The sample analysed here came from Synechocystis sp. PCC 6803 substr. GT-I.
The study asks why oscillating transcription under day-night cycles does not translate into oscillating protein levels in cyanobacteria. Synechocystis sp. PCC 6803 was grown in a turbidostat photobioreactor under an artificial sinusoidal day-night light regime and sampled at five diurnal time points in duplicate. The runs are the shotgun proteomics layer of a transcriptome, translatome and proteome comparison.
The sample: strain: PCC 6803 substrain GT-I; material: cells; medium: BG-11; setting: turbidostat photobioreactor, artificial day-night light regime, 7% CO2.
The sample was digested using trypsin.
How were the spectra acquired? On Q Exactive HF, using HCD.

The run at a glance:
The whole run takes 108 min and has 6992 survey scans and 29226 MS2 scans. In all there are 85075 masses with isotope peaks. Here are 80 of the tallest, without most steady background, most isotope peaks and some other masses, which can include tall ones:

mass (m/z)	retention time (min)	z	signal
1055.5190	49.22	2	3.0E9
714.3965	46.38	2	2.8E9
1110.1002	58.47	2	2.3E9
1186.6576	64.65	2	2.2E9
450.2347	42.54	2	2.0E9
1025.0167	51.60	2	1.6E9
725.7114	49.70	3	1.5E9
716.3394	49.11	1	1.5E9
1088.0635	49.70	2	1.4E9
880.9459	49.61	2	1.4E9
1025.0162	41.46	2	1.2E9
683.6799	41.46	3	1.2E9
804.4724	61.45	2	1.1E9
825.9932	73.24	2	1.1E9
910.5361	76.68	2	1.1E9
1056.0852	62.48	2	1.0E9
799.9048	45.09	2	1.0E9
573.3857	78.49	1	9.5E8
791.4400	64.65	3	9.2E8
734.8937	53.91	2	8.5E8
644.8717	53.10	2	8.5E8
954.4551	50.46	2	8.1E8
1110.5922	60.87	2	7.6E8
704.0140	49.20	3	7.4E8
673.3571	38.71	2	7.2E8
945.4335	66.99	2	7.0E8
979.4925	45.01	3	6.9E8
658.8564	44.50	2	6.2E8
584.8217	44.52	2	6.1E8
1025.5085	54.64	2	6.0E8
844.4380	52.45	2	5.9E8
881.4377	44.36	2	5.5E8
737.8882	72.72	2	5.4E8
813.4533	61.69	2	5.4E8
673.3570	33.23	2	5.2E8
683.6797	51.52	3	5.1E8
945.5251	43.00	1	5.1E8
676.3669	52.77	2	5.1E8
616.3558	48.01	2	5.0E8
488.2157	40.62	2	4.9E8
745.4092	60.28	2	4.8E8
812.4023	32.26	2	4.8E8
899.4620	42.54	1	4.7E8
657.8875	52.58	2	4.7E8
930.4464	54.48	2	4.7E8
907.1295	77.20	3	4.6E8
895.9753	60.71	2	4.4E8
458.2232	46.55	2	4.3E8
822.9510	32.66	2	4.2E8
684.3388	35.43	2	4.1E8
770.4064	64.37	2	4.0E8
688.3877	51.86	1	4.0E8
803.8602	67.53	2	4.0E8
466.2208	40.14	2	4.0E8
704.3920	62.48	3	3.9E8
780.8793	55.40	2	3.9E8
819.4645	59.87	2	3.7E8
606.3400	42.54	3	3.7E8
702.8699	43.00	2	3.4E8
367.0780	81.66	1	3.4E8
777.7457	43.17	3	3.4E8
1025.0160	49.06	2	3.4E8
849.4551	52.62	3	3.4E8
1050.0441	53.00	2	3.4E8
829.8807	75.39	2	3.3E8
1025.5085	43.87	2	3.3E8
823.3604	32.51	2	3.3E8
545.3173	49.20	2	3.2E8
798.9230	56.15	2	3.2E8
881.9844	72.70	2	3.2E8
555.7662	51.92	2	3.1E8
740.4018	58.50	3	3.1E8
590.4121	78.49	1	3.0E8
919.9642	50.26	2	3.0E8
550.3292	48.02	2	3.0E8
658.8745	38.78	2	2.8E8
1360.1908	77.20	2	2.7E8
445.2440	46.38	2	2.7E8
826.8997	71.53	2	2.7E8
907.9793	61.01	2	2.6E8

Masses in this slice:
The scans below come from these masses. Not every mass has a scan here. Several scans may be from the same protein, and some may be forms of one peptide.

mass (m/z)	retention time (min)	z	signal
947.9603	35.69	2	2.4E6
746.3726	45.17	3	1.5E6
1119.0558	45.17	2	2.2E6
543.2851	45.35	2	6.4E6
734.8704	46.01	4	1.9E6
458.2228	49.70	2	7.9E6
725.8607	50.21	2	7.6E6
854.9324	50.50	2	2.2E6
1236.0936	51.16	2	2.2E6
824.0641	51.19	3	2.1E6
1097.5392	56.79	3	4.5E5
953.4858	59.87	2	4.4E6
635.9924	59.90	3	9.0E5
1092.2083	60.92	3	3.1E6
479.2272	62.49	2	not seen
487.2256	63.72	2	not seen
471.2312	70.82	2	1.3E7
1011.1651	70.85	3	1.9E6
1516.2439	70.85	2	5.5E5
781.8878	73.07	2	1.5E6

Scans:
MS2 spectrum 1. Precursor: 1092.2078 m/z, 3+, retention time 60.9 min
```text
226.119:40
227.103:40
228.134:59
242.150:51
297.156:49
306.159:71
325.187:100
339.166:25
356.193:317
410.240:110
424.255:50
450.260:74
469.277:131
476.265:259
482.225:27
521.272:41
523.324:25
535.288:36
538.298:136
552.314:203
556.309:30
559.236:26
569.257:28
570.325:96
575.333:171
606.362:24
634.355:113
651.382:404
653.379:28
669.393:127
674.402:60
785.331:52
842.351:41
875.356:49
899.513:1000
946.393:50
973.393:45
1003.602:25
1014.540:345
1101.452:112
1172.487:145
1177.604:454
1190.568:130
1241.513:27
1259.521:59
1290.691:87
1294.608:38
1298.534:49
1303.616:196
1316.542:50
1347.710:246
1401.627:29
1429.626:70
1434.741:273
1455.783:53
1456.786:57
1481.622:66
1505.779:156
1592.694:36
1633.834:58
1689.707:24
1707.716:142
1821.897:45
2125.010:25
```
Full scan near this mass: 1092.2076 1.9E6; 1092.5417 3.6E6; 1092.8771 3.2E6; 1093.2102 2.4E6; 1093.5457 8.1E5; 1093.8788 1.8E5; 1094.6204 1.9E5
Matches: {"NLQITVPEPSASSEGMQASGLYDPQVVGLMR": "very strong, 99%"}
From: Long-chain-fatty-acid CoA ligase (slr1609, P73004)
Explained peaks:
```text
226.119:40 = PQ internal
227.103:40 = PE internal
228.134:59 = b2
242.150:51 = LQ internal
297.156:49 = none
306.159:71 = y2
325.187:100 = PQV internal
339.166:25 = b3-17
356.193:317 = b3
410.240:110 = none
424.255:50 = PQVV internal
450.260:74 = y8^2+
469.277:131 = b4
476.265:259 = y4
482.225:27 = PEPSA internal
521.272:41 = none
523.324:25 = none
535.288:36 = none
538.298:136 = none
552.314:203 = b5-18
556.309:30 = none
559.236:26 = PSASSE internal
569.257:28 = PEPSAS internal
570.325:96 = b5
575.333:171 = y5
606.362:24 = none
634.355:113 = none
651.382:404 = b6-18
653.379:28 = none
669.393:127 = b6
674.402:60 = y6
785.331:52 = none
842.351:41 = none
875.356:49 = none
899.513:1000 = y8
946.393:50 = none
973.393:45 = none
1003.602:25 = none
1014.540:345 = y9
1101.452:112 = none
1172.487:145 = none
1177.604:454 = y10
1190.568:130 = y23^2+
1241.513:27 = none
1259.521:59 = none
1290.691:87 = y11
1294.608:38 = y25-18^2+
1298.534:49 = none
1303.616:196 = y25^2+
1316.542:50 = none
1347.710:246 = y12
1401.627:29 = none
1429.626:70 = none
1434.741:273 = y13
1455.783:53 = none
1456.786:57 = none
1481.622:66 = none
1505.779:156 = y14
1592.694:36 = none
1633.834:58 = y15
1689.707:24 = none
1707.716:142 = none
1821.897:45 = y17
2125.010:25 = y20
```

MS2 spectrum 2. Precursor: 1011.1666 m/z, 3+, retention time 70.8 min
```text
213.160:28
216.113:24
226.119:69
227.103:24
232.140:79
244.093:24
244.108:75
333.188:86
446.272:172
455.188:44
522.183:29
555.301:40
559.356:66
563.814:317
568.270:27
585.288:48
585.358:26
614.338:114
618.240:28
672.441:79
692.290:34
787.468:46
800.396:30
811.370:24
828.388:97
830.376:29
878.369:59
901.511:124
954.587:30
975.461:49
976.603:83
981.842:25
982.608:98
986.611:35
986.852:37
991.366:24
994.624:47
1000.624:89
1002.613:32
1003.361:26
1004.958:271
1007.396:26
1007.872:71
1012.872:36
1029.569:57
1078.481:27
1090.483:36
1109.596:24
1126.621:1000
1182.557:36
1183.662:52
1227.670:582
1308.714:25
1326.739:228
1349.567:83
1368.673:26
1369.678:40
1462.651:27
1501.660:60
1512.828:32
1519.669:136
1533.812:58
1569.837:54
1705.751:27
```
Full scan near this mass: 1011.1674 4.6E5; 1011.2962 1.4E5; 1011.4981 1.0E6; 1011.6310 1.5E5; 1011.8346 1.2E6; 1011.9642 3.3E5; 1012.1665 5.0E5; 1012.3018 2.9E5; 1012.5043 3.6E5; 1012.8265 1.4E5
Matches: {"VLDQEGWFDSGDLGWVTPQNDLILTGR": "very strong, 99%"}
From: Long-chain-fatty-acid CoA ligase (slr1609, P73004)
Explained peaks:
```text
213.160:28 = b2
216.113:24 = GW-28 internal
226.119:69 = PQ internal
227.103:24 = none
232.140:79 = y2
244.093:24 = DQ internal
244.108:75 = GW internal
333.188:86 = y3
446.272:172 = y4
455.188:44 = PQND internal
522.183:29 = none
555.301:40 = y10-17^2+
559.356:66 = y5
563.814:317 = y10^2+
568.270:27 = PQNDL internal
585.288:48 = b5
585.358:26 = none
614.338:114 = y11^2+
618.240:28 = none
672.441:79 = y6
692.290:34 = none
787.468:46 = y7
800.396:30 = a7
811.370:24 = none
828.388:97 = b7
830.376:29 = none
878.369:59 = none
901.511:124 = y8
954.587:30 = none
975.461:49 = b8
976.603:83 = none
981.842:25 = none
982.608:98 = none
986.611:35 = none
986.852:37 = none
991.366:24 = none
994.624:47 = none
1000.624:89 = none
1002.613:32 = none
1003.361:26 = none
1004.958:271 = none
1007.396:26 = none
1007.872:71 = none
1012.872:36 = none
1029.569:57 = y9
1078.481:27 = none
1090.483:36 = b9
1109.596:24 = y10-17
1126.621:1000 = y10
1182.557:36 = none
1183.662:52 = none
1227.670:582 = y11
1308.714:25 = none
1326.739:228 = y12
1349.567:83 = b12
1368.673:26 = none
1369.678:40 = none
1462.651:27 = b13
1501.660:60 = b14-18
1512.828:32 = y13
1519.669:136 = b14
1533.812:58 = none
1569.837:54 = y14
1705.751:27 = b15
```

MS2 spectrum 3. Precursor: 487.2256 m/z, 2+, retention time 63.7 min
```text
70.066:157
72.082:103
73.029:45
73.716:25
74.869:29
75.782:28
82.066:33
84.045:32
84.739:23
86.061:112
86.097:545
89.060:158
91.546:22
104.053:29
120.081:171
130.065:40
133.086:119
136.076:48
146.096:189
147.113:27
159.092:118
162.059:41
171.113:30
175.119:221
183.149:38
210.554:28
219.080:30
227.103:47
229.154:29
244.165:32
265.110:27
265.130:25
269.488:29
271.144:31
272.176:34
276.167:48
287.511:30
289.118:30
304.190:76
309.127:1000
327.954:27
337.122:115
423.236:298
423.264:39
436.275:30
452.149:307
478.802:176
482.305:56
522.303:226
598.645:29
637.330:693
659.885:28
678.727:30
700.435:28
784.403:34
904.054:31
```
Matches: {"[+42.0106]-M[+15.9949]FDVFTR": "very strong, 99%"}
From: C-phycocyanin beta subunit (cpcB, Q54714)
Explained peaks:
```text
70.066:157 = none
72.082:103 = imm(V)
73.029:45 = none
73.716:25 = none
74.869:29 = none
75.782:28 = none
82.066:33 = none
84.045:32 = none
84.739:23 = none
86.061:112 = none
86.097:545 = none
89.060:158 = none
91.546:22 = none
104.053:29 = imm(M)
120.081:171 = imm(F)
130.065:40 = none
133.086:119 = none
136.076:48 = none
146.096:189 = none
147.113:27 = none
159.092:118 = none
162.059:41 = a1
171.113:30 = none
175.119:221 = y1
183.149:38 = none
210.554:28 = none
219.080:30 = none
227.103:47 = none
229.154:29 = none
244.165:32 = none
265.110:27 = none
265.130:25 = none
269.488:29 = none
271.144:31 = none
272.176:34 = none
276.167:48 = y2
287.511:30 = none
289.118:30 = none
304.190:76 = none
309.127:1000 = a2
327.954:27 = none
337.122:115 = b2
423.236:298 = y3
423.264:39 = none
436.275:30 = none
452.149:307 = b3
478.802:176 = none
482.305:56 = none
522.303:226 = y4
598.645:29 = none
637.330:693 = y5
659.885:28 = none
678.727:30 = none
700.435:28 = none
784.403:34 = y6
904.054:31 = none
```

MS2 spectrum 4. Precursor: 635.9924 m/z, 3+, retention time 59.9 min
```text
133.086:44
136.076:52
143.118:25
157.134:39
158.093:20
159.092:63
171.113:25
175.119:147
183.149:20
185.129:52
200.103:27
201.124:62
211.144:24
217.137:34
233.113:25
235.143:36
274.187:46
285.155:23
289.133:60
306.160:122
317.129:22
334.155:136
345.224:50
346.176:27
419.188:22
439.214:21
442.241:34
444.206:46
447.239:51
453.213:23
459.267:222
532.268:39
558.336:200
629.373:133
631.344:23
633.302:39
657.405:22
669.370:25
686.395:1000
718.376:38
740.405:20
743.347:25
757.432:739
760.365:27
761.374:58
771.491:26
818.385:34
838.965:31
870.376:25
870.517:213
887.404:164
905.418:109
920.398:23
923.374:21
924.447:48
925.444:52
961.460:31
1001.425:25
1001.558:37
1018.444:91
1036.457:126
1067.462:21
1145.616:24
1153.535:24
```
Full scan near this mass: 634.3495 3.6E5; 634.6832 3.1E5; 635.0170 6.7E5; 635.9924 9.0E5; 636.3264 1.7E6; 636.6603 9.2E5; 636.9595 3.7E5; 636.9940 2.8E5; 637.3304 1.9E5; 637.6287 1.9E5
Matches: {"WFIADQGSMLAGAVNAVR": "very strong, 99%"}
From: Long-chain-fatty-acid CoA ligase (slr1609, P73004)
Explained peaks:
```text
133.086:44 = none
136.076:52 = none
143.118:25 = AV-28 internal
157.134:39 = IA-28 internal
158.093:20 = y1-17
159.092:63 = imm(W)
171.113:25 = AV internal
175.119:147 = y1
183.149:20 = none
185.129:52 = IA internal
200.103:27 = AGA internal
201.124:62 = none
211.144:24 = none
217.137:34 = none
233.113:25 = none
235.143:36 = none
274.187:46 = y2
285.155:23 = AVN internal
289.133:60 = none
306.160:122 = a2
317.129:22 = none
334.155:136 = b2
345.224:50 = y3
346.176:27 = none
419.188:22 = none
439.214:21 = none
442.241:34 = y4-17
444.206:46 = none
447.239:51 = b3
453.213:23 = none
459.267:222 = y4
532.268:39 = none
558.336:200 = y5
629.373:133 = y6
631.344:23 = none
633.302:39 = b5
657.405:22 = none
669.370:25 = y7-17
686.395:1000 = y7
718.376:38 = none
740.405:20 = y8-17
743.347:25 = b6-18
757.432:739 = y8
760.365:27 = none
761.374:58 = none
771.491:26 = none
818.385:34 = b7
838.965:31 = none
870.376:25 = none
870.517:213 = y9
887.404:164 = b8-18
905.418:109 = b8
920.398:23 = none
923.374:21 = none
924.447:48 = none
925.444:52 = none
961.460:31 = none
1001.425:25 = none
1001.558:37 = y10
1018.444:91 = b9-18
1036.457:126 = b9
1067.462:21 = none
1145.616:24 = y12
1153.535:24 = none
```

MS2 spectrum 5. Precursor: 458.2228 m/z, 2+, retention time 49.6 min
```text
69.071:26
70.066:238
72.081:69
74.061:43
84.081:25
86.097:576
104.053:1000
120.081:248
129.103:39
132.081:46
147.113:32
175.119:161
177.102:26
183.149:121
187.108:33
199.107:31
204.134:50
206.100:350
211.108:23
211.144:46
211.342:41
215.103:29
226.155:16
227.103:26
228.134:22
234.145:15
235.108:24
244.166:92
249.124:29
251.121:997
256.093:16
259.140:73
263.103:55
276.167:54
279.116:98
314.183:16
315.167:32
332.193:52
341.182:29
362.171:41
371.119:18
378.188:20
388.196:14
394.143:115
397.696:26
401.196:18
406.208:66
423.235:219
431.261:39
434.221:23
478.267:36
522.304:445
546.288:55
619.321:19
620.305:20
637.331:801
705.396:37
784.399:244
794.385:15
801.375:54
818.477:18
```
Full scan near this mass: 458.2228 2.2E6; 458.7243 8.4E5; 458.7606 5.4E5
Against scan 3, the neutral mass is about 58.01 Da lighter. The peaks in common include scan 3's y1, y2, y3, y4, y5 and y6. Moved by the same mass: that scan's b2 to 279.116, b3 to 394.143.
Matches: {"MFDVFTR": "very strong, 99%"}
From: C-phycocyanin beta subunit (cpcB, Q54714)
Explained peaks:
```text
69.071:26 = none
70.066:238 = none
72.081:69 = imm(V)
74.061:43 = imm(T)
84.081:25 = none
86.097:576 = none
104.053:1000 = imm(M)
120.081:248 = imm(F)
129.103:39 = none
132.081:46 = none
147.113:32 = none
175.119:161 = y1
177.102:26 = none
183.149:121 = none
187.108:33 = DV-28 internal
199.107:31 = none
204.134:50 = none
206.100:350 = none
211.108:23 = none
211.144:46 = none
211.342:41 = none
215.103:29 = DV internal
226.155:16 = none
227.103:26 = none
228.134:22 = none
234.145:15 = none
235.108:24 = FD-28 internal
244.166:92 = none
249.124:29 = FT internal
251.121:997 = a2
256.093:16 = none
259.140:73 = y2-17
263.103:55 = FD internal
276.167:54 = y2
279.116:98 = b2
314.183:16 = none
315.167:32 = none
332.193:52 = none
341.182:29 = none
362.171:41 = FDV internal
371.119:18 = none
378.188:20 = none
388.196:14 = none
394.143:115 = b3
397.696:26 = none
401.196:18 = none
406.208:66 = y3-17
423.235:219 = y3
431.261:39 = none
434.221:23 = none
478.267:36 = none
522.304:445 = y4
546.288:55 = none
619.321:19 = y5-18
620.305:20 = y5-17
637.331:801 = y5
705.396:37 = none
784.399:244 = y6
794.385:15 = none
801.375:54 = none
818.477:18 = none
```

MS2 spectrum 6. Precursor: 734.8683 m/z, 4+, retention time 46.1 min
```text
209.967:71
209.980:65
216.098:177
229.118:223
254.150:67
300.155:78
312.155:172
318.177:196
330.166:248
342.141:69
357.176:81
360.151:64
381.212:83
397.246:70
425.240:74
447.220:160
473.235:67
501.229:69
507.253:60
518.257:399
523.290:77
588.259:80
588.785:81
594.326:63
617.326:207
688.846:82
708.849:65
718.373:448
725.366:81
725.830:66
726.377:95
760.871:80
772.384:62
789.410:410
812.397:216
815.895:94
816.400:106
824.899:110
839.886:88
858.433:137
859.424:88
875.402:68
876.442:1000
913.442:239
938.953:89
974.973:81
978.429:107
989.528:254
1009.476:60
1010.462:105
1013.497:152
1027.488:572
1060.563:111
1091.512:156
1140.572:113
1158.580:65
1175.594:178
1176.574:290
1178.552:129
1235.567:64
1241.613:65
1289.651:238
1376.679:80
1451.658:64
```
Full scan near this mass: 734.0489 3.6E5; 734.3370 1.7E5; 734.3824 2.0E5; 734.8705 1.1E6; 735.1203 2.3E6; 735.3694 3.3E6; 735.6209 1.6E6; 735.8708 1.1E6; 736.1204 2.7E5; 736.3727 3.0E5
Matches: {"VVSQADARGEYLSGSQLDALSATVAEGNK": "very strong, 99%"}
From: C-phycocyanin beta subunit (cpcB, Q54714)
Explained peaks:
```text
209.967:71 = none
209.980:65 = none
216.098:177 = SQ internal
229.118:223 = none
254.150:67 = none
300.155:78 = LDA internal
312.155:172 = none
318.177:196 = y3
330.166:248 = none
342.141:69 = none
357.176:81 = QLD internal
360.151:64 = SGSQ internal
381.212:83 = none
397.246:70 = none
425.240:74 = none
447.220:160 = y4
473.235:67 = none
501.229:69 = y5-17
507.253:60 = b10^2+
518.257:399 = y5
523.290:77 = none
588.259:80 = none
588.785:81 = b11^2+
594.326:63 = none
617.326:207 = y6
688.846:82 = b13^2+
708.849:65 = none
718.373:448 = y7
725.366:81 = none
725.830:66 = none
726.377:95 = none
760.871:80 = b15^2+
772.384:62 = y8-17
789.410:410 = y8
812.397:216 = none
815.895:94 = b16-18^2+
816.400:106 = b16-18^2+ iso1
824.899:110 = b16^2+
839.886:88 = none
858.433:137 = y9-18
859.424:88 = y9-17
875.402:68 = none
876.442:1000 = y9
913.442:239 = y27^3+
938.953:89 = b18^2+
974.973:81 = none
978.429:107 = none
989.528:254 = y10
1009.476:60 = none
1010.462:105 = none
1013.497:152 = b10
1027.488:572 = none
1060.563:111 = y11
1091.512:156 = none
1140.572:113 = none
1158.580:65 = none
1175.594:178 = y12
1176.574:290 = b11
1178.552:129 = none
1235.567:64 = none
1241.613:65 = none
1289.651:238 = b12
1376.679:80 = b13
1451.658:64 = none
```
Probable second peptide in the scan: LDTINTSMAAAFSK, 2+, precursor 735.37. Ions: b2 229.118, b3 330.166, y3 381.212, y5 523.290, y6 594.326, y7 725.366, y8 812.397, y10 1027.488, y11 1140.572, y12 1241.613

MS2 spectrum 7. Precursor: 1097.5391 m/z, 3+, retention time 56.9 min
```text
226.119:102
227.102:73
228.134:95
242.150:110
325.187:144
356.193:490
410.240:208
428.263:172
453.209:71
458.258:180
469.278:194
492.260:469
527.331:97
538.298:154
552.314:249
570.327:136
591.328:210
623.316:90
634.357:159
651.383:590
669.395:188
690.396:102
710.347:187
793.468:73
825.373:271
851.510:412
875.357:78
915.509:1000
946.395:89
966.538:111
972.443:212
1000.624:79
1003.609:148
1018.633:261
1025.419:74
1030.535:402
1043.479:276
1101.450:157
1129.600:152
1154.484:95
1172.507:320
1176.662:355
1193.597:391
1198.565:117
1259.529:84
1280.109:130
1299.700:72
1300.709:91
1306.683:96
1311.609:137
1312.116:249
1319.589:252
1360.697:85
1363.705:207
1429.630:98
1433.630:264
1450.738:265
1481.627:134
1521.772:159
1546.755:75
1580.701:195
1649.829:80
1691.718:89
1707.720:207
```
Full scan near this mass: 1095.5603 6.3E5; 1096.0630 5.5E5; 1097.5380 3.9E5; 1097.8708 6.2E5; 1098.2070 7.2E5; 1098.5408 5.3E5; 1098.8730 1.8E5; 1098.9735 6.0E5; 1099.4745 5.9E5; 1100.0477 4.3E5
Relative to scan 1, this peptide measures about 15.99 Da heavier. Shared peaks include that scan's b2, b3, b4, b5 and b6. Shifted by that mass, divided by the ion's charge: that scan's y4 to 492.260, y5 to 591.328, y6 to 690.396, y8 to 915.509, y8^2+ to 458.258.
Matches: {"NLQITVPEPSASSEGMQASGLYDPQVVGLM[+15.9949]R": "very strong, 99%"}
From: Long-chain-fatty-acid CoA ligase (slr1609, P73004)
Explained peaks:
```text
226.119:102 = PQ internal
227.102:73 = PE internal
228.134:95 = b2
242.150:110 = LQ internal
325.187:144 = PQV internal
356.193:490 = b3
410.240:208 = none
428.263:172 = y4-64
453.209:71 = none
458.258:180 = y8^2+
469.278:194 = b4
492.260:469 = y4
527.331:97 = y5-64
538.298:154 = none
552.314:249 = b5-18
570.327:136 = b5
591.328:210 = y5
623.316:90 = none
634.357:159 = none
651.383:590 = b6-18
669.395:188 = b6
690.396:102 = y6
710.347:187 = none
793.468:73 = none
825.373:271 = none
851.510:412 = y8-64
875.357:78 = none
915.509:1000 = y8
946.395:89 = none
966.538:111 = y9-64
972.443:212 = none
1000.624:79 = none
1003.609:148 = none
1018.633:261 = none
1025.419:74 = none
1030.535:402 = y9
1043.479:276 = none
1101.450:157 = none
1129.600:152 = y10-64
1154.484:95 = none
1172.507:320 = none
1176.662:355 = none
1193.597:391 = y10
1198.565:117 = y23^2+
1259.529:84 = none
1280.109:130 = none
1299.700:72 = y12-64
1300.709:91 = y12-64 iso1
1306.683:96 = y11
1311.609:137 = y25^2+
1312.116:249 = y25^2+ iso1
1319.589:252 = none
1360.697:85 = none
1363.705:207 = y12
1429.630:98 = none
1433.630:264 = none
1450.738:265 = y13
1481.627:134 = none
1521.772:159 = y14
1546.755:75 = none
1580.701:195 = none
1649.829:80 = y15
1691.718:89 = none
1707.720:207 = none
```

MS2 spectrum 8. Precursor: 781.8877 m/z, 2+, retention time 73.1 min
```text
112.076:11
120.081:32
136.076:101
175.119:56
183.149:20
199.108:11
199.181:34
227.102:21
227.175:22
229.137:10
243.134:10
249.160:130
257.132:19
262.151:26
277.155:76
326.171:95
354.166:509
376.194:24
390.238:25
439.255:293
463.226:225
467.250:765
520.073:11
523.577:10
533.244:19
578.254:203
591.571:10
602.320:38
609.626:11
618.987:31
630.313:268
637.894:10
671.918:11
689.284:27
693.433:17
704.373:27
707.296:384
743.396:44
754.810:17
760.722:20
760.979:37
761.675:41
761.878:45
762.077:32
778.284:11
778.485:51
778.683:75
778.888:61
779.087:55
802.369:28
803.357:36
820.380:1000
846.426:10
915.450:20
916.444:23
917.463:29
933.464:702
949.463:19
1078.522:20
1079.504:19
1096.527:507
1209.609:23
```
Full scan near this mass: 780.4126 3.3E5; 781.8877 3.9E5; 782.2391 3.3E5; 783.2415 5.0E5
Matches: {"[-17.0265]-QELLYILEDSNSR": "very strong, 99%"}
From: Long-chain-fatty-acid CoA ligase (slr1609, P73004)
Explained peaks:
```text
112.076:11 = none
120.081:32 = none
136.076:101 = imm(Y)
175.119:56 = y1
183.149:20 = none
199.108:11 = none
199.181:34 = LL-28 internal
227.102:21 = none
227.175:22 = LL internal
229.137:10 = none
243.134:10 = EL internal
249.160:130 = LY-28 internal
257.132:19 = none
262.151:26 = y2
277.155:76 = LY internal
326.171:95 = a3
354.166:509 = b3
376.194:24 = y3
390.238:25 = LLY internal
439.255:293 = a4
463.226:225 = y4
467.250:765 = b4
520.073:11 = none
523.577:10 = none
533.244:19 = none
578.254:203 = y5
591.571:10 = none
602.320:38 = a5
609.626:11 = none
618.987:31 = none
630.313:268 = b5
637.894:10 = none
671.918:11 = none
689.284:27 = y6-18
693.433:17 = none
704.373:27 = none
707.296:384 = y6
743.396:44 = b6
754.810:17 = none
760.722:20 = none
760.979:37 = none
761.675:41 = none
761.878:45 = none
762.077:32 = none
778.284:11 = none
778.485:51 = none
778.683:75 = none
778.888:61 = none
779.087:55 = none
802.369:28 = y7-18
803.357:36 = y7-17
820.380:1000 = y7
846.426:10 = none
915.450:20 = y8-18
916.444:23 = y8-17
917.463:29 = none
933.464:702 = y8
949.463:19 = none
1078.522:20 = y9-18
1079.504:19 = y9-17
1096.527:507 = y9
1209.609:23 = y10
```

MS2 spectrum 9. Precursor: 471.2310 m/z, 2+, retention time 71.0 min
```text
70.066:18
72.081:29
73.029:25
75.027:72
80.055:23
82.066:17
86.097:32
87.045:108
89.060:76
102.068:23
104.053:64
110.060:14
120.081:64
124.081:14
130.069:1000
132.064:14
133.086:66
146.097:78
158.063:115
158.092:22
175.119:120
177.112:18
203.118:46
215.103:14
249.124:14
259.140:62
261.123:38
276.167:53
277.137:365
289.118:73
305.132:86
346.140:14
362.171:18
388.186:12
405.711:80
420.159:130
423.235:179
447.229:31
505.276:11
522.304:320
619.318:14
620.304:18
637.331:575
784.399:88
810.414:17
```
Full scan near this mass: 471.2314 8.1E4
Compared with scan 5, the neutral mass is about 26.02 Da heavier. Recurring here: that scan's y1, y2, y3, y4, y5 and y6. Shifted by that mass: scan 5's b2 to 305.132, b3 to 420.159.
Matches: {"[+26.0157]-MFDVFTR": "strong, 85%"}
From: C-phycocyanin beta subunit (cpcB, Q54714)
Explained peaks:
```text
70.066:18 = none
72.081:29 = imm(V)
73.029:25 = none
75.027:72 = none
80.055:23 = none
82.066:17 = none
86.097:32 = none
87.045:108 = none
89.060:76 = none
102.068:23 = none
104.053:64 = imm(M)
110.060:14 = none
120.081:64 = imm(F)
124.081:14 = none
130.069:1000 = a1
132.064:14 = none
133.086:66 = none
146.097:78 = none
158.063:115 = b1
158.092:22 = y1-17
175.119:120 = y1
177.112:18 = none
203.118:46 = none
215.103:14 = DV internal
249.124:14 = FT internal
259.140:62 = y2-17
261.123:38 = none
276.167:53 = y2
277.137:365 = a2
289.118:73 = none
305.132:86 = b2
346.140:14 = none
362.171:18 = FDV internal
388.186:12 = none
405.711:80 = none
420.159:130 = b3
423.235:179 = y3
447.229:31 = none
505.276:11 = y4-17
522.304:320 = y4
619.318:14 = y5-18
620.304:18 = y5-17
637.331:575 = y5
784.399:88 = y6
810.414:17 = none
```

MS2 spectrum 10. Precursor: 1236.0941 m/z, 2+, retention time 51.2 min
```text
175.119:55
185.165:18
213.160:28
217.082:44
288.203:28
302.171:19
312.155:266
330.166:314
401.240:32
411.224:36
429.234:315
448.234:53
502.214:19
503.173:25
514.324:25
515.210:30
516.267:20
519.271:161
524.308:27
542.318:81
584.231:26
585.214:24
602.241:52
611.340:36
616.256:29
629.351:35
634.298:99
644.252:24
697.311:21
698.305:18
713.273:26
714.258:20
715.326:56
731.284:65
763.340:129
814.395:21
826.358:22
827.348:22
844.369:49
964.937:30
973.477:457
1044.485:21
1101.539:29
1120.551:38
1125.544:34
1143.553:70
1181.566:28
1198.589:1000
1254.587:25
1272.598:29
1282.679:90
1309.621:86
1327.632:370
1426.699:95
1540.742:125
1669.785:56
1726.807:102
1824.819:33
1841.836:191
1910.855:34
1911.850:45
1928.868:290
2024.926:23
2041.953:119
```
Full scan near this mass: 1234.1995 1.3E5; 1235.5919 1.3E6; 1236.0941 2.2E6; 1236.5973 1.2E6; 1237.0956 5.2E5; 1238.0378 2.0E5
Matches: {"DTIVLSN[+0.9840]GENVEPQPIEDAC[+57.0215]LR picked at isotope +1": "strong, 90%"}
From: Long-chain-fatty-acid CoA ligase (slr1609, P73004)
Explained peaks:
```text
175.119:55 = y1
185.165:18 = IV-28 internal
213.160:28 = IV internal
217.082:44 = b2
288.203:28 = y2
302.171:19 = a3
312.155:266 = b3-18
330.166:314 = b3
401.240:32 = a4
411.224:36 = b4-18
429.234:315 = b4
448.234:53 = y3
502.214:19 = none
503.173:25 = none
514.324:25 = a5
515.210:30 = none
516.267:20 = none
519.271:161 = y4
524.308:27 = b5-18
542.318:81 = b5
584.231:26 = none
585.214:24 = none
602.241:52 = none
611.340:36 = b6-18
616.256:29 = none
629.351:35 = b6
634.298:99 = y5
644.252:24 = none
697.311:21 = none
698.305:18 = none
713.273:26 = none
714.258:20 = none
715.326:56 = none
731.284:65 = none
763.340:129 = y6
814.395:21 = none
826.358:22 = none
827.348:22 = none
844.369:49 = none
964.937:30 = y17^2+
973.477:457 = y8
1044.485:21 = b10
1101.539:29 = y9
1120.551:38 = none
1125.544:34 = b11-18
1143.553:70 = b11
1181.566:28 = y10-17
1198.589:1000 = y10
1254.587:25 = b12-18
1272.598:29 = b12
1282.679:90 = none
1309.621:86 = y11-18
1327.632:370 = y11
1426.699:95 = y12
1540.742:125 = y13
1669.785:56 = y14
1726.807:102 = y15
1824.819:33 = y16-17
1841.836:191 = y16
1910.855:34 = y17-18
1911.850:45 = y17-17
1928.868:290 = y17
2024.926:23 = y18-17
2041.953:119 = y18
```

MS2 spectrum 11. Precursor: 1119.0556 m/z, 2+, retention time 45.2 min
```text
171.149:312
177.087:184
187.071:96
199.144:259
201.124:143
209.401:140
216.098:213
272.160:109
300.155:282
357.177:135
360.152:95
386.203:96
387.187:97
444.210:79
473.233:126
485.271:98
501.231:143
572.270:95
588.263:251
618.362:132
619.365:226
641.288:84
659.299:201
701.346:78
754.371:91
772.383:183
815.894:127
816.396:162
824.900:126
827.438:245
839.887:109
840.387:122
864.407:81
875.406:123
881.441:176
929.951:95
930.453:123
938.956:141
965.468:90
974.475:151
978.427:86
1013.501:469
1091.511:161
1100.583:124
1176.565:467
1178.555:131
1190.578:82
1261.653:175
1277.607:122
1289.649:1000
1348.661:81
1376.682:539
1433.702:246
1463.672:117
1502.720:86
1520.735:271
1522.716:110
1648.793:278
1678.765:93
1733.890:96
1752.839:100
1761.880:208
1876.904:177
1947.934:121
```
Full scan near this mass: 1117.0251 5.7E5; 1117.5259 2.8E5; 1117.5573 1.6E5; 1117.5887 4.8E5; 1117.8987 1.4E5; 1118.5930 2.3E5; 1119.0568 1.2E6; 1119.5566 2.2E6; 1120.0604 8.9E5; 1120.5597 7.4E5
Compared with scan 6, the neutral mass is about 699.35 Da lighter. Recurring here: that scan's b10, b11, b12, b13, b16^2+ and b18^2+.
Matches: {"VVSQADARGEYLSGSQLDALSA": "very strong, 99%"}
From: C-phycocyanin beta subunit (cpcB, Q54714)
Explained peaks:
```text
171.149:312 = a2
177.087:184 = y2
187.071:96 = AD internal
199.144:259 = b2
201.124:143 = LS internal
209.401:140 = none
216.098:213 = SQ internal
272.160:109 = y3-18
300.155:282 = LDA internal
357.177:135 = QLD internal
360.152:95 = SGSQ internal
386.203:96 = VSQA internal
387.187:97 = DALS internal
444.210:79 = SQLD internal
473.233:126 = none
485.271:98 = b5
501.231:143 = none
572.270:95 = none
588.263:251 = none
618.362:132 = none
619.365:226 = none
641.288:84 = none
659.299:201 = none
701.346:78 = none
754.371:91 = none
772.383:183 = none
815.894:127 = b16-18^2+
816.396:162 = b16-18^2+ iso1
824.900:126 = b16^2+
827.438:245 = b8
839.887:109 = none
840.387:122 = none
864.407:81 = none
875.406:123 = none
881.441:176 = b17^2+
929.951:95 = b18-18^2+
930.453:123 = y10-18
938.956:141 = b18^2+
965.468:90 = b19-18^2+
974.475:151 = b19^2+
978.427:86 = none
1013.501:469 = b10
1091.511:161 = none
1100.583:124 = none
1176.565:467 = b11
1178.555:131 = none
1190.578:82 = none
1261.653:175 = a12
1277.607:122 = none
1289.649:1000 = b12
1348.661:81 = none
1376.682:539 = b13
1433.702:246 = b14
1463.672:117 = none
1502.720:86 = b15-18
1520.735:271 = b15
1522.716:110 = none
1648.793:278 = b16
1678.765:93 = none
1733.890:96 = a17
1752.839:100 = y17
1761.880:208 = b17
1876.904:177 = b18
1947.934:121 = b19
```

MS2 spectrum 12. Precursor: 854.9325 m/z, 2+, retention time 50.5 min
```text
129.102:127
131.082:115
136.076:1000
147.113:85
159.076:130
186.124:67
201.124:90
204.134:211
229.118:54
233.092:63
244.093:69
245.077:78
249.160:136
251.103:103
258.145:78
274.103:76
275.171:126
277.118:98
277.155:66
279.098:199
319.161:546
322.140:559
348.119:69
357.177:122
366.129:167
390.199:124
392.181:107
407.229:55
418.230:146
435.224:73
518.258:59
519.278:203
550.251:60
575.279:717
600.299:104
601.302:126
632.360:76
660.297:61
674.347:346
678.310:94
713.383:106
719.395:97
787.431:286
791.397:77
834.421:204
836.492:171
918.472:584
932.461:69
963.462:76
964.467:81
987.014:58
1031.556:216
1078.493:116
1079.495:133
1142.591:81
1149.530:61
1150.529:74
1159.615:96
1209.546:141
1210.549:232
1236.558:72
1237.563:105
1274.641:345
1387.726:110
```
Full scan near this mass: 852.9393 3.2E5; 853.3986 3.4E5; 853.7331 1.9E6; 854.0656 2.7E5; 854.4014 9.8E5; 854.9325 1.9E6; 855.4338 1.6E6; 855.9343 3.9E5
Matches: {"SAYIDQIMLVGQDQK": "very strong, 99%"}
From: Long-chain-fatty-acid CoA ligase (slr1609, P73004)
Explained peaks:
```text
129.102:127 = y1-18
131.082:115 = a2
136.076:1000 = imm(Y)
147.113:85 = y1
159.076:130 = b2
186.124:67 = none
201.124:90 = ID-28 internal
204.134:211 = none
229.118:54 = ID internal
233.092:63 = none
244.093:69 = DQ internal
245.077:78 = none
249.160:136 = YI-28 internal
251.103:103 = none
258.145:78 = y2-17
274.103:76 = none
275.171:126 = y2
277.118:98 = none
277.155:66 = YI internal
279.098:199 = none
319.161:546 = none
322.140:559 = b3
348.119:69 = none
357.177:122 = IDQ internal
366.129:167 = none
390.199:124 = y3
392.181:107 = YID internal
407.229:55 = a4
418.230:146 = none
435.224:73 = b4
518.258:59 = y4
519.278:203 = none
550.251:60 = b5
575.279:717 = y5
600.299:104 = none
601.302:126 = none
632.360:76 = none
660.297:61 = b6-18
674.347:346 = y6
678.310:94 = b6
713.383:106 = none
719.395:97 = none
787.431:286 = y7
791.397:77 = b7
834.421:204 = none
836.492:171 = none
918.472:584 = y8
932.461:69 = none
963.462:76 = none
964.467:81 = none
987.014:58 = none
1031.556:216 = y9
1078.493:116 = none
1079.495:133 = none
1142.591:81 = y10-17
1149.530:61 = none
1150.529:74 = none
1159.615:96 = y10
1209.546:141 = none
1210.549:232 = none
1236.558:72 = none
1237.563:105 = none
1274.641:345 = y11
1387.726:110 = y12
```

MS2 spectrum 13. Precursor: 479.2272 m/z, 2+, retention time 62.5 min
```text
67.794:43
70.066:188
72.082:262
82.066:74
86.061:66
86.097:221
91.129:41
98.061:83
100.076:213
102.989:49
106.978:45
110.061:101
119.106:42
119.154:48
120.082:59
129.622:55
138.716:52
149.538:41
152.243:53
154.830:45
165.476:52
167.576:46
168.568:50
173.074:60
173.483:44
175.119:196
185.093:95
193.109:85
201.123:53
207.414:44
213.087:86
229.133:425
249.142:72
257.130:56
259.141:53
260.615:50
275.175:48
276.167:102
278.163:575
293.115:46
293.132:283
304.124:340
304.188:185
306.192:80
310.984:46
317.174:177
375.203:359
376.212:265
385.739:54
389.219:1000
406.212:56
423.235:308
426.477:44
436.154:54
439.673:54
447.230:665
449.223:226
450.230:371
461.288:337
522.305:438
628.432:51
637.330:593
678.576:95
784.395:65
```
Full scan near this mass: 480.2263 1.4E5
Compared with scan 3, this peptide measures about 16.00 Da lighter. Shared peaks include that scan's y1, y2, y3, y4, y5 and y6. Shifted by that mass: that scan's b3 to 436.154.
Matches: {"[+42.0106]-MFDVFTR": "very strong, 99%"}
From: C-phycocyanin beta subunit (cpcB, Q54714)
Explained peaks:
```text
67.794:43 = none
70.066:188 = none
72.082:262 = imm(V)
82.066:74 = none
86.061:66 = none
86.097:221 = none
91.129:41 = none
98.061:83 = none
100.076:213 = none
102.989:49 = none
106.978:45 = none
110.061:101 = none
119.106:42 = none
119.154:48 = none
120.082:59 = imm(F)
129.622:55 = none
138.716:52 = none
149.538:41 = none
152.243:53 = none
154.830:45 = none
165.476:52 = none
167.576:46 = none
168.568:50 = none
173.074:60 = none
173.483:44 = none
175.119:196 = y1
185.093:95 = none
193.109:85 = none
201.123:53 = none
207.414:44 = none
213.087:86 = none
229.133:425 = none
249.142:72 = none
257.130:56 = none
259.141:53 = y2-17
260.615:50 = none
275.175:48 = none
276.167:102 = y2
278.163:575 = none
293.115:46 = none
293.132:283 = a2
304.124:340 = none
304.188:185 = none
306.192:80 = none
310.984:46 = none
317.174:177 = none
375.203:359 = none
376.212:265 = none
385.739:54 = none
389.219:1000 = none
406.212:56 = y3-17
423.235:308 = y3
426.477:44 = none
436.154:54 = b3
439.673:54 = none
447.230:665 = none
449.223:226 = none
450.230:371 = none
461.288:337 = none
522.305:438 = y4
628.432:51 = none
637.330:593 = y5
678.576:95 = none
784.395:65 = y6
```

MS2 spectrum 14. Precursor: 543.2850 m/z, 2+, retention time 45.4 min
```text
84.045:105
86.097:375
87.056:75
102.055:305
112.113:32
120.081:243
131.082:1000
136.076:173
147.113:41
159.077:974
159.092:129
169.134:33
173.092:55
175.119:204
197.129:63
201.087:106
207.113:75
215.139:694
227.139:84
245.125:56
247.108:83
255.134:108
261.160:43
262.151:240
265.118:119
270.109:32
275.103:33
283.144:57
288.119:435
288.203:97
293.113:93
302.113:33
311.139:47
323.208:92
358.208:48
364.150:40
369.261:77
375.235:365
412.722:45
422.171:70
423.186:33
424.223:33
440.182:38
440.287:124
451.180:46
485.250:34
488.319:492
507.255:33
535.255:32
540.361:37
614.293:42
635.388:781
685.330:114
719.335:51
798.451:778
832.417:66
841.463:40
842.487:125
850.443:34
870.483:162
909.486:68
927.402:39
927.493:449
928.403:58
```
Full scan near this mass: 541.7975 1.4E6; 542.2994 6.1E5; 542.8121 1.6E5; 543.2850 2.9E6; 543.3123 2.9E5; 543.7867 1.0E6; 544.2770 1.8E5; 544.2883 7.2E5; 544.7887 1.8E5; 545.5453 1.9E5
Matches: {"SAEYFLLSR": "very strong, 99%"}
From: Long-chain-fatty-acid CoA ligase (slr1609, P73004)
Explained peaks:
```text
84.045:105 = imm(E-18)
86.097:375 = imm(L/I)
87.056:75 = none
102.055:305 = imm(E)
112.113:32 = none
120.081:243 = imm(F)
131.082:1000 = a2
136.076:173 = imm(Y)
147.113:41 = none
159.077:974 = b2
159.092:129 = none
169.134:33 = none
173.092:55 = AE-28 internal
175.119:204 = y1
197.129:63 = none
201.087:106 = AE internal
207.113:75 = none
215.139:694 = none
227.139:84 = none
245.125:56 = y2-17
247.108:83 = none
255.134:108 = none
261.160:43 = FL internal
262.151:240 = y2
265.118:119 = EY-28 internal
270.109:32 = b3-18
275.103:33 = EY-18 internal
283.144:57 = YF-28 internal
288.119:435 = b3
288.203:97 = none
293.113:93 = EY internal
302.113:33 = none
311.139:47 = YF internal
323.208:92 = none
358.208:48 = y3-17
364.150:40 = AEY internal
369.261:77 = none
375.235:365 = y3
412.722:45 = none
422.171:70 = EYF-18 internal
423.186:33 = a4
424.223:33 = YFL internal
440.182:38 = EYF internal
440.287:124 = none
451.180:46 = b4
485.250:34 = none
488.319:492 = y4
507.255:33 = none
535.255:32 = none
540.361:37 = none
614.293:42 = none
635.388:781 = y5
685.330:114 = none
719.335:51 = none
798.451:778 = y6
832.417:66 = none
841.463:40 = none
842.487:125 = none
850.443:34 = none
870.483:162 = none
909.486:68 = y7-18
927.402:39 = none
927.493:449 = y7
928.403:58 = none
```

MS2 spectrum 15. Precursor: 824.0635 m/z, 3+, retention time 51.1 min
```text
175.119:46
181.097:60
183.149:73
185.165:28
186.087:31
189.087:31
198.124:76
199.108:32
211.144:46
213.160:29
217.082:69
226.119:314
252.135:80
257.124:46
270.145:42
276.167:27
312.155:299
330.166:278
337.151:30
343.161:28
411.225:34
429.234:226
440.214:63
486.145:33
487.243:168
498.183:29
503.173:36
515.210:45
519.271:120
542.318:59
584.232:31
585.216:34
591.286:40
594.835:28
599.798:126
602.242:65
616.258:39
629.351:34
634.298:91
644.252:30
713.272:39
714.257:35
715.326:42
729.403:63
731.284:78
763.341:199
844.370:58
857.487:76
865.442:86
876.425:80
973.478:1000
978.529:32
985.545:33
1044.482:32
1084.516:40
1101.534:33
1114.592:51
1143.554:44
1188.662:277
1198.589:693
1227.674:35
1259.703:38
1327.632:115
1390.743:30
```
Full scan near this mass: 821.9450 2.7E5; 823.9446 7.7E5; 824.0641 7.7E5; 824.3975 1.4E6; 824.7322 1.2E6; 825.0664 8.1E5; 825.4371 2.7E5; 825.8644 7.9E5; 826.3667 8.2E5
Matches: {"DTIVLSN[+0.9840]GENVEPQPIEDAC[+57.0215]LR": "moderate, 80%", "DTIVLSNGEN[+0.9840]VEPQPIEDAC[+57.0215]LR": "very weak, 15%"}
From: Long-chain-fatty-acid CoA ligase (slr1609, P73004)
Explained peaks under the best match:
```text
175.119:46 = y1
181.097:60 = none
183.149:73 = PI-28 internal
185.165:28 = IV-28 internal
186.087:31 = none
189.087:31 = a2
198.124:76 = PQ-28 internal
199.108:32 = none
211.144:46 = PI internal
213.160:29 = IV internal
217.082:69 = b2
226.119:314 = PQ internal
252.135:80 = none
257.124:46 = none
270.145:42 = none
276.167:27 = none
312.155:299 = b3-18
330.166:278 = b3
337.151:30 = none
343.161:28 = ENV internal
411.225:34 = b4-18
429.234:226 = b4
440.214:63 = NVEP internal
486.145:33 = none
487.243:168 = y8^2+
498.183:29 = none
503.173:36 = none
515.210:45 = none
519.271:120 = y4
542.318:59 = b5
584.232:31 = none
585.216:34 = none
591.286:40 = y10-17^2+
594.835:28 = none
599.798:126 = y10^2+
602.242:65 = none
616.258:39 = none
629.351:34 = b6
634.298:91 = y5
644.252:30 = none
713.272:39 = none
714.257:35 = none
715.326:42 = none
729.403:63 = none
731.284:78 = none
763.341:199 = y6
844.370:58 = none
857.487:76 = none
865.442:86 = none
876.425:80 = y7
973.478:1000 = y8
978.529:32 = none
985.545:33 = none
1044.482:32 = b10
1084.516:40 = y9-17
1101.534:33 = y9
1114.592:51 = none
1143.554:44 = b11
1188.662:277 = none
1198.589:693 = y10
1227.674:35 = none
1259.703:38 = none
1327.632:115 = y11
1390.743:30 = none
```

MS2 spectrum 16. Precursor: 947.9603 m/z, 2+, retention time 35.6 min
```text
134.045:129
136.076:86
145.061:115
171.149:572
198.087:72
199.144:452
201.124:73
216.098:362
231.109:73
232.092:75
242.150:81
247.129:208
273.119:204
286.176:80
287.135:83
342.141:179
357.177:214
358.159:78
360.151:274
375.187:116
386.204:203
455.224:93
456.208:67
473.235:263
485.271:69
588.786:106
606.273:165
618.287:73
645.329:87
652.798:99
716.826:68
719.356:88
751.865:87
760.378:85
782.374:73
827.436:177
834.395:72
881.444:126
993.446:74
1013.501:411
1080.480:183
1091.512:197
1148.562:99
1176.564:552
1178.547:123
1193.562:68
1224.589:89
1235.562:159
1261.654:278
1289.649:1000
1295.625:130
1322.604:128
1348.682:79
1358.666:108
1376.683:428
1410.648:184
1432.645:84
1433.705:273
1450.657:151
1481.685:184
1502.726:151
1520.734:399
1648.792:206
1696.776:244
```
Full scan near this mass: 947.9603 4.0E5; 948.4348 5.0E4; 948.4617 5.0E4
Relative to scan 11, the neutral mass is about 342.19 Da lighter. The peaks in common include scan 11's b10, b11, b12, b13, b14, b15, b16 and b17^2+. Shifted by that mass: that scan's y17 to 1410.648 (y13 here).
Matches: {"VVSQADARGEYLSGSQLD": "very strong, 99%"}
From: C-phycocyanin beta subunit (cpcB, Q54714)
Explained peaks:
```text
134.045:129 = y1
136.076:86 = imm(Y)
145.061:115 = SG internal
171.149:572 = a2
198.087:72 = SQ-18 internal
199.144:452 = b2
201.124:73 = LS internal
216.098:362 = SQ internal
231.109:73 = none
232.092:75 = SGS internal
242.150:81 = QL internal
247.129:208 = y2
273.119:204 = GSQ internal
286.176:80 = b3
287.135:83 = SQA internal
342.141:179 = none
357.177:214 = y3-18
358.159:78 = y3-17
360.151:274 = SGSQ internal
375.187:116 = y3
386.204:203 = VSQA internal
455.224:93 = none
456.208:67 = none
473.235:263 = none
485.271:69 = b5
588.786:106 = b11^2+
606.273:165 = y6
618.287:73 = none
645.329:87 = b12^2+
652.798:99 = none
716.826:68 = none
719.356:88 = y7
751.865:87 = b15-18^2+
760.378:85 = none
782.374:73 = none
827.436:177 = b8
834.395:72 = none
881.444:126 = b17^2+
993.446:74 = y9-18
1013.501:411 = b10
1080.480:183 = none
1091.512:197 = none
1148.562:99 = a11
1176.564:552 = b11
1178.547:123 = none
1193.562:68 = none
1224.589:89 = y11
1235.562:159 = none
1261.654:278 = a12
1289.649:1000 = b12
1295.625:130 = y12
1322.604:128 = none
1348.682:79 = a13
1358.666:108 = b13-18
1376.683:428 = b13
1410.648:184 = y13
1432.645:84 = none
1433.705:273 = b14
1450.657:151 = none
1481.685:184 = y14
1502.726:151 = b15-18
1520.734:399 = b15
1648.792:206 = b16
1696.776:244 = y16
```

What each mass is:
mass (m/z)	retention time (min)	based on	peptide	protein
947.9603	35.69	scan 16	VVSQADARGEYLSGSQLD	cpcB
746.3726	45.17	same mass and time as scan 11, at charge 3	VVSQADARGEYLSGSQLDALSA	cpcB
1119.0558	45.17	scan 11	VVSQADARGEYLSGSQLDALSA	cpcB
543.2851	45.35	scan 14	SAEYFLLSR	Long-chain-fatty-acid CoA ligase (P73004)
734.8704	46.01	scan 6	VVSQADARGEYLSGSQLDALSATVAEGNK	cpcB
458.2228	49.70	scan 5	MFDVFTR	cpcB
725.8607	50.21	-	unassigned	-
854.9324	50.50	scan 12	SAYIDQIMLVGQDQK	Long-chain-fatty-acid CoA ligase (P73004)
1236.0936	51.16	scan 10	DTIVLSN[+0.9840]GENVEPQPIEDAC[+57.0215]LR picked at isotope +1	Long-chain-fatty-acid CoA ligase (P73004)
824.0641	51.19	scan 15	DTIVLSN[+0.9840]GENVEPQPIEDAC[+57.0215]LR (site uncertain)	Long-chain-fatty-acid CoA ligase (P73004)
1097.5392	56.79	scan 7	NLQITVPEPSASSEGMQASGLYDPQVVGLM[+15.9949]R	Long-chain-fatty-acid CoA ligase (P73004)
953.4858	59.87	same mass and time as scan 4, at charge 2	WFIADQGSMLAGAVNAVR	Long-chain-fatty-acid CoA ligase (P73004)
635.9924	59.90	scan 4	WFIADQGSMLAGAVNAVR	Long-chain-fatty-acid CoA ligase (P73004)
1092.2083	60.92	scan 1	NLQITVPEPSASSEGMQASGLYDPQVVGLMR	Long-chain-fatty-acid CoA ligase (P73004)
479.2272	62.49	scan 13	[+42.0106]-MFDVFTR	cpcB
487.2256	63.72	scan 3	[+42.0106]-M[+15.9949]FDVFTR	cpcB
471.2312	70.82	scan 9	[+26.0157]-MFDVFTR	cpcB
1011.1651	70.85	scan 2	VLDQEGWFDSGDLGWVTPQNDLILTGR	Long-chain-fatty-acid CoA ligase (P73004)
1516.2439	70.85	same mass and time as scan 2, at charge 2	VLDQEGWFDSGDLGWVTPQNDLILTGR	Long-chain-fatty-acid CoA ligase (P73004)
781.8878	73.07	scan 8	[-17.0265]-QELLYILEDSNSR	Long-chain-fatty-acid CoA ligase (P73004)

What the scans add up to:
- Scans 1, 2, 4, 7, 8, 10, 12, 14 and 15: 7 peptides of Long-chain-fatty-acid CoA ligase (slr1609, P73004). These scans cover residues 138-155, 162-174, 295-303, 521-547, 550-586 and 607-637 of its 696 residues.
- Scans 3, 5, 6, 9, 11, 13 and 16: 4 peptides of C-phycocyanin beta subunit (cpcB, Q54714). These scans cover residues 1-36 of its 172 residues.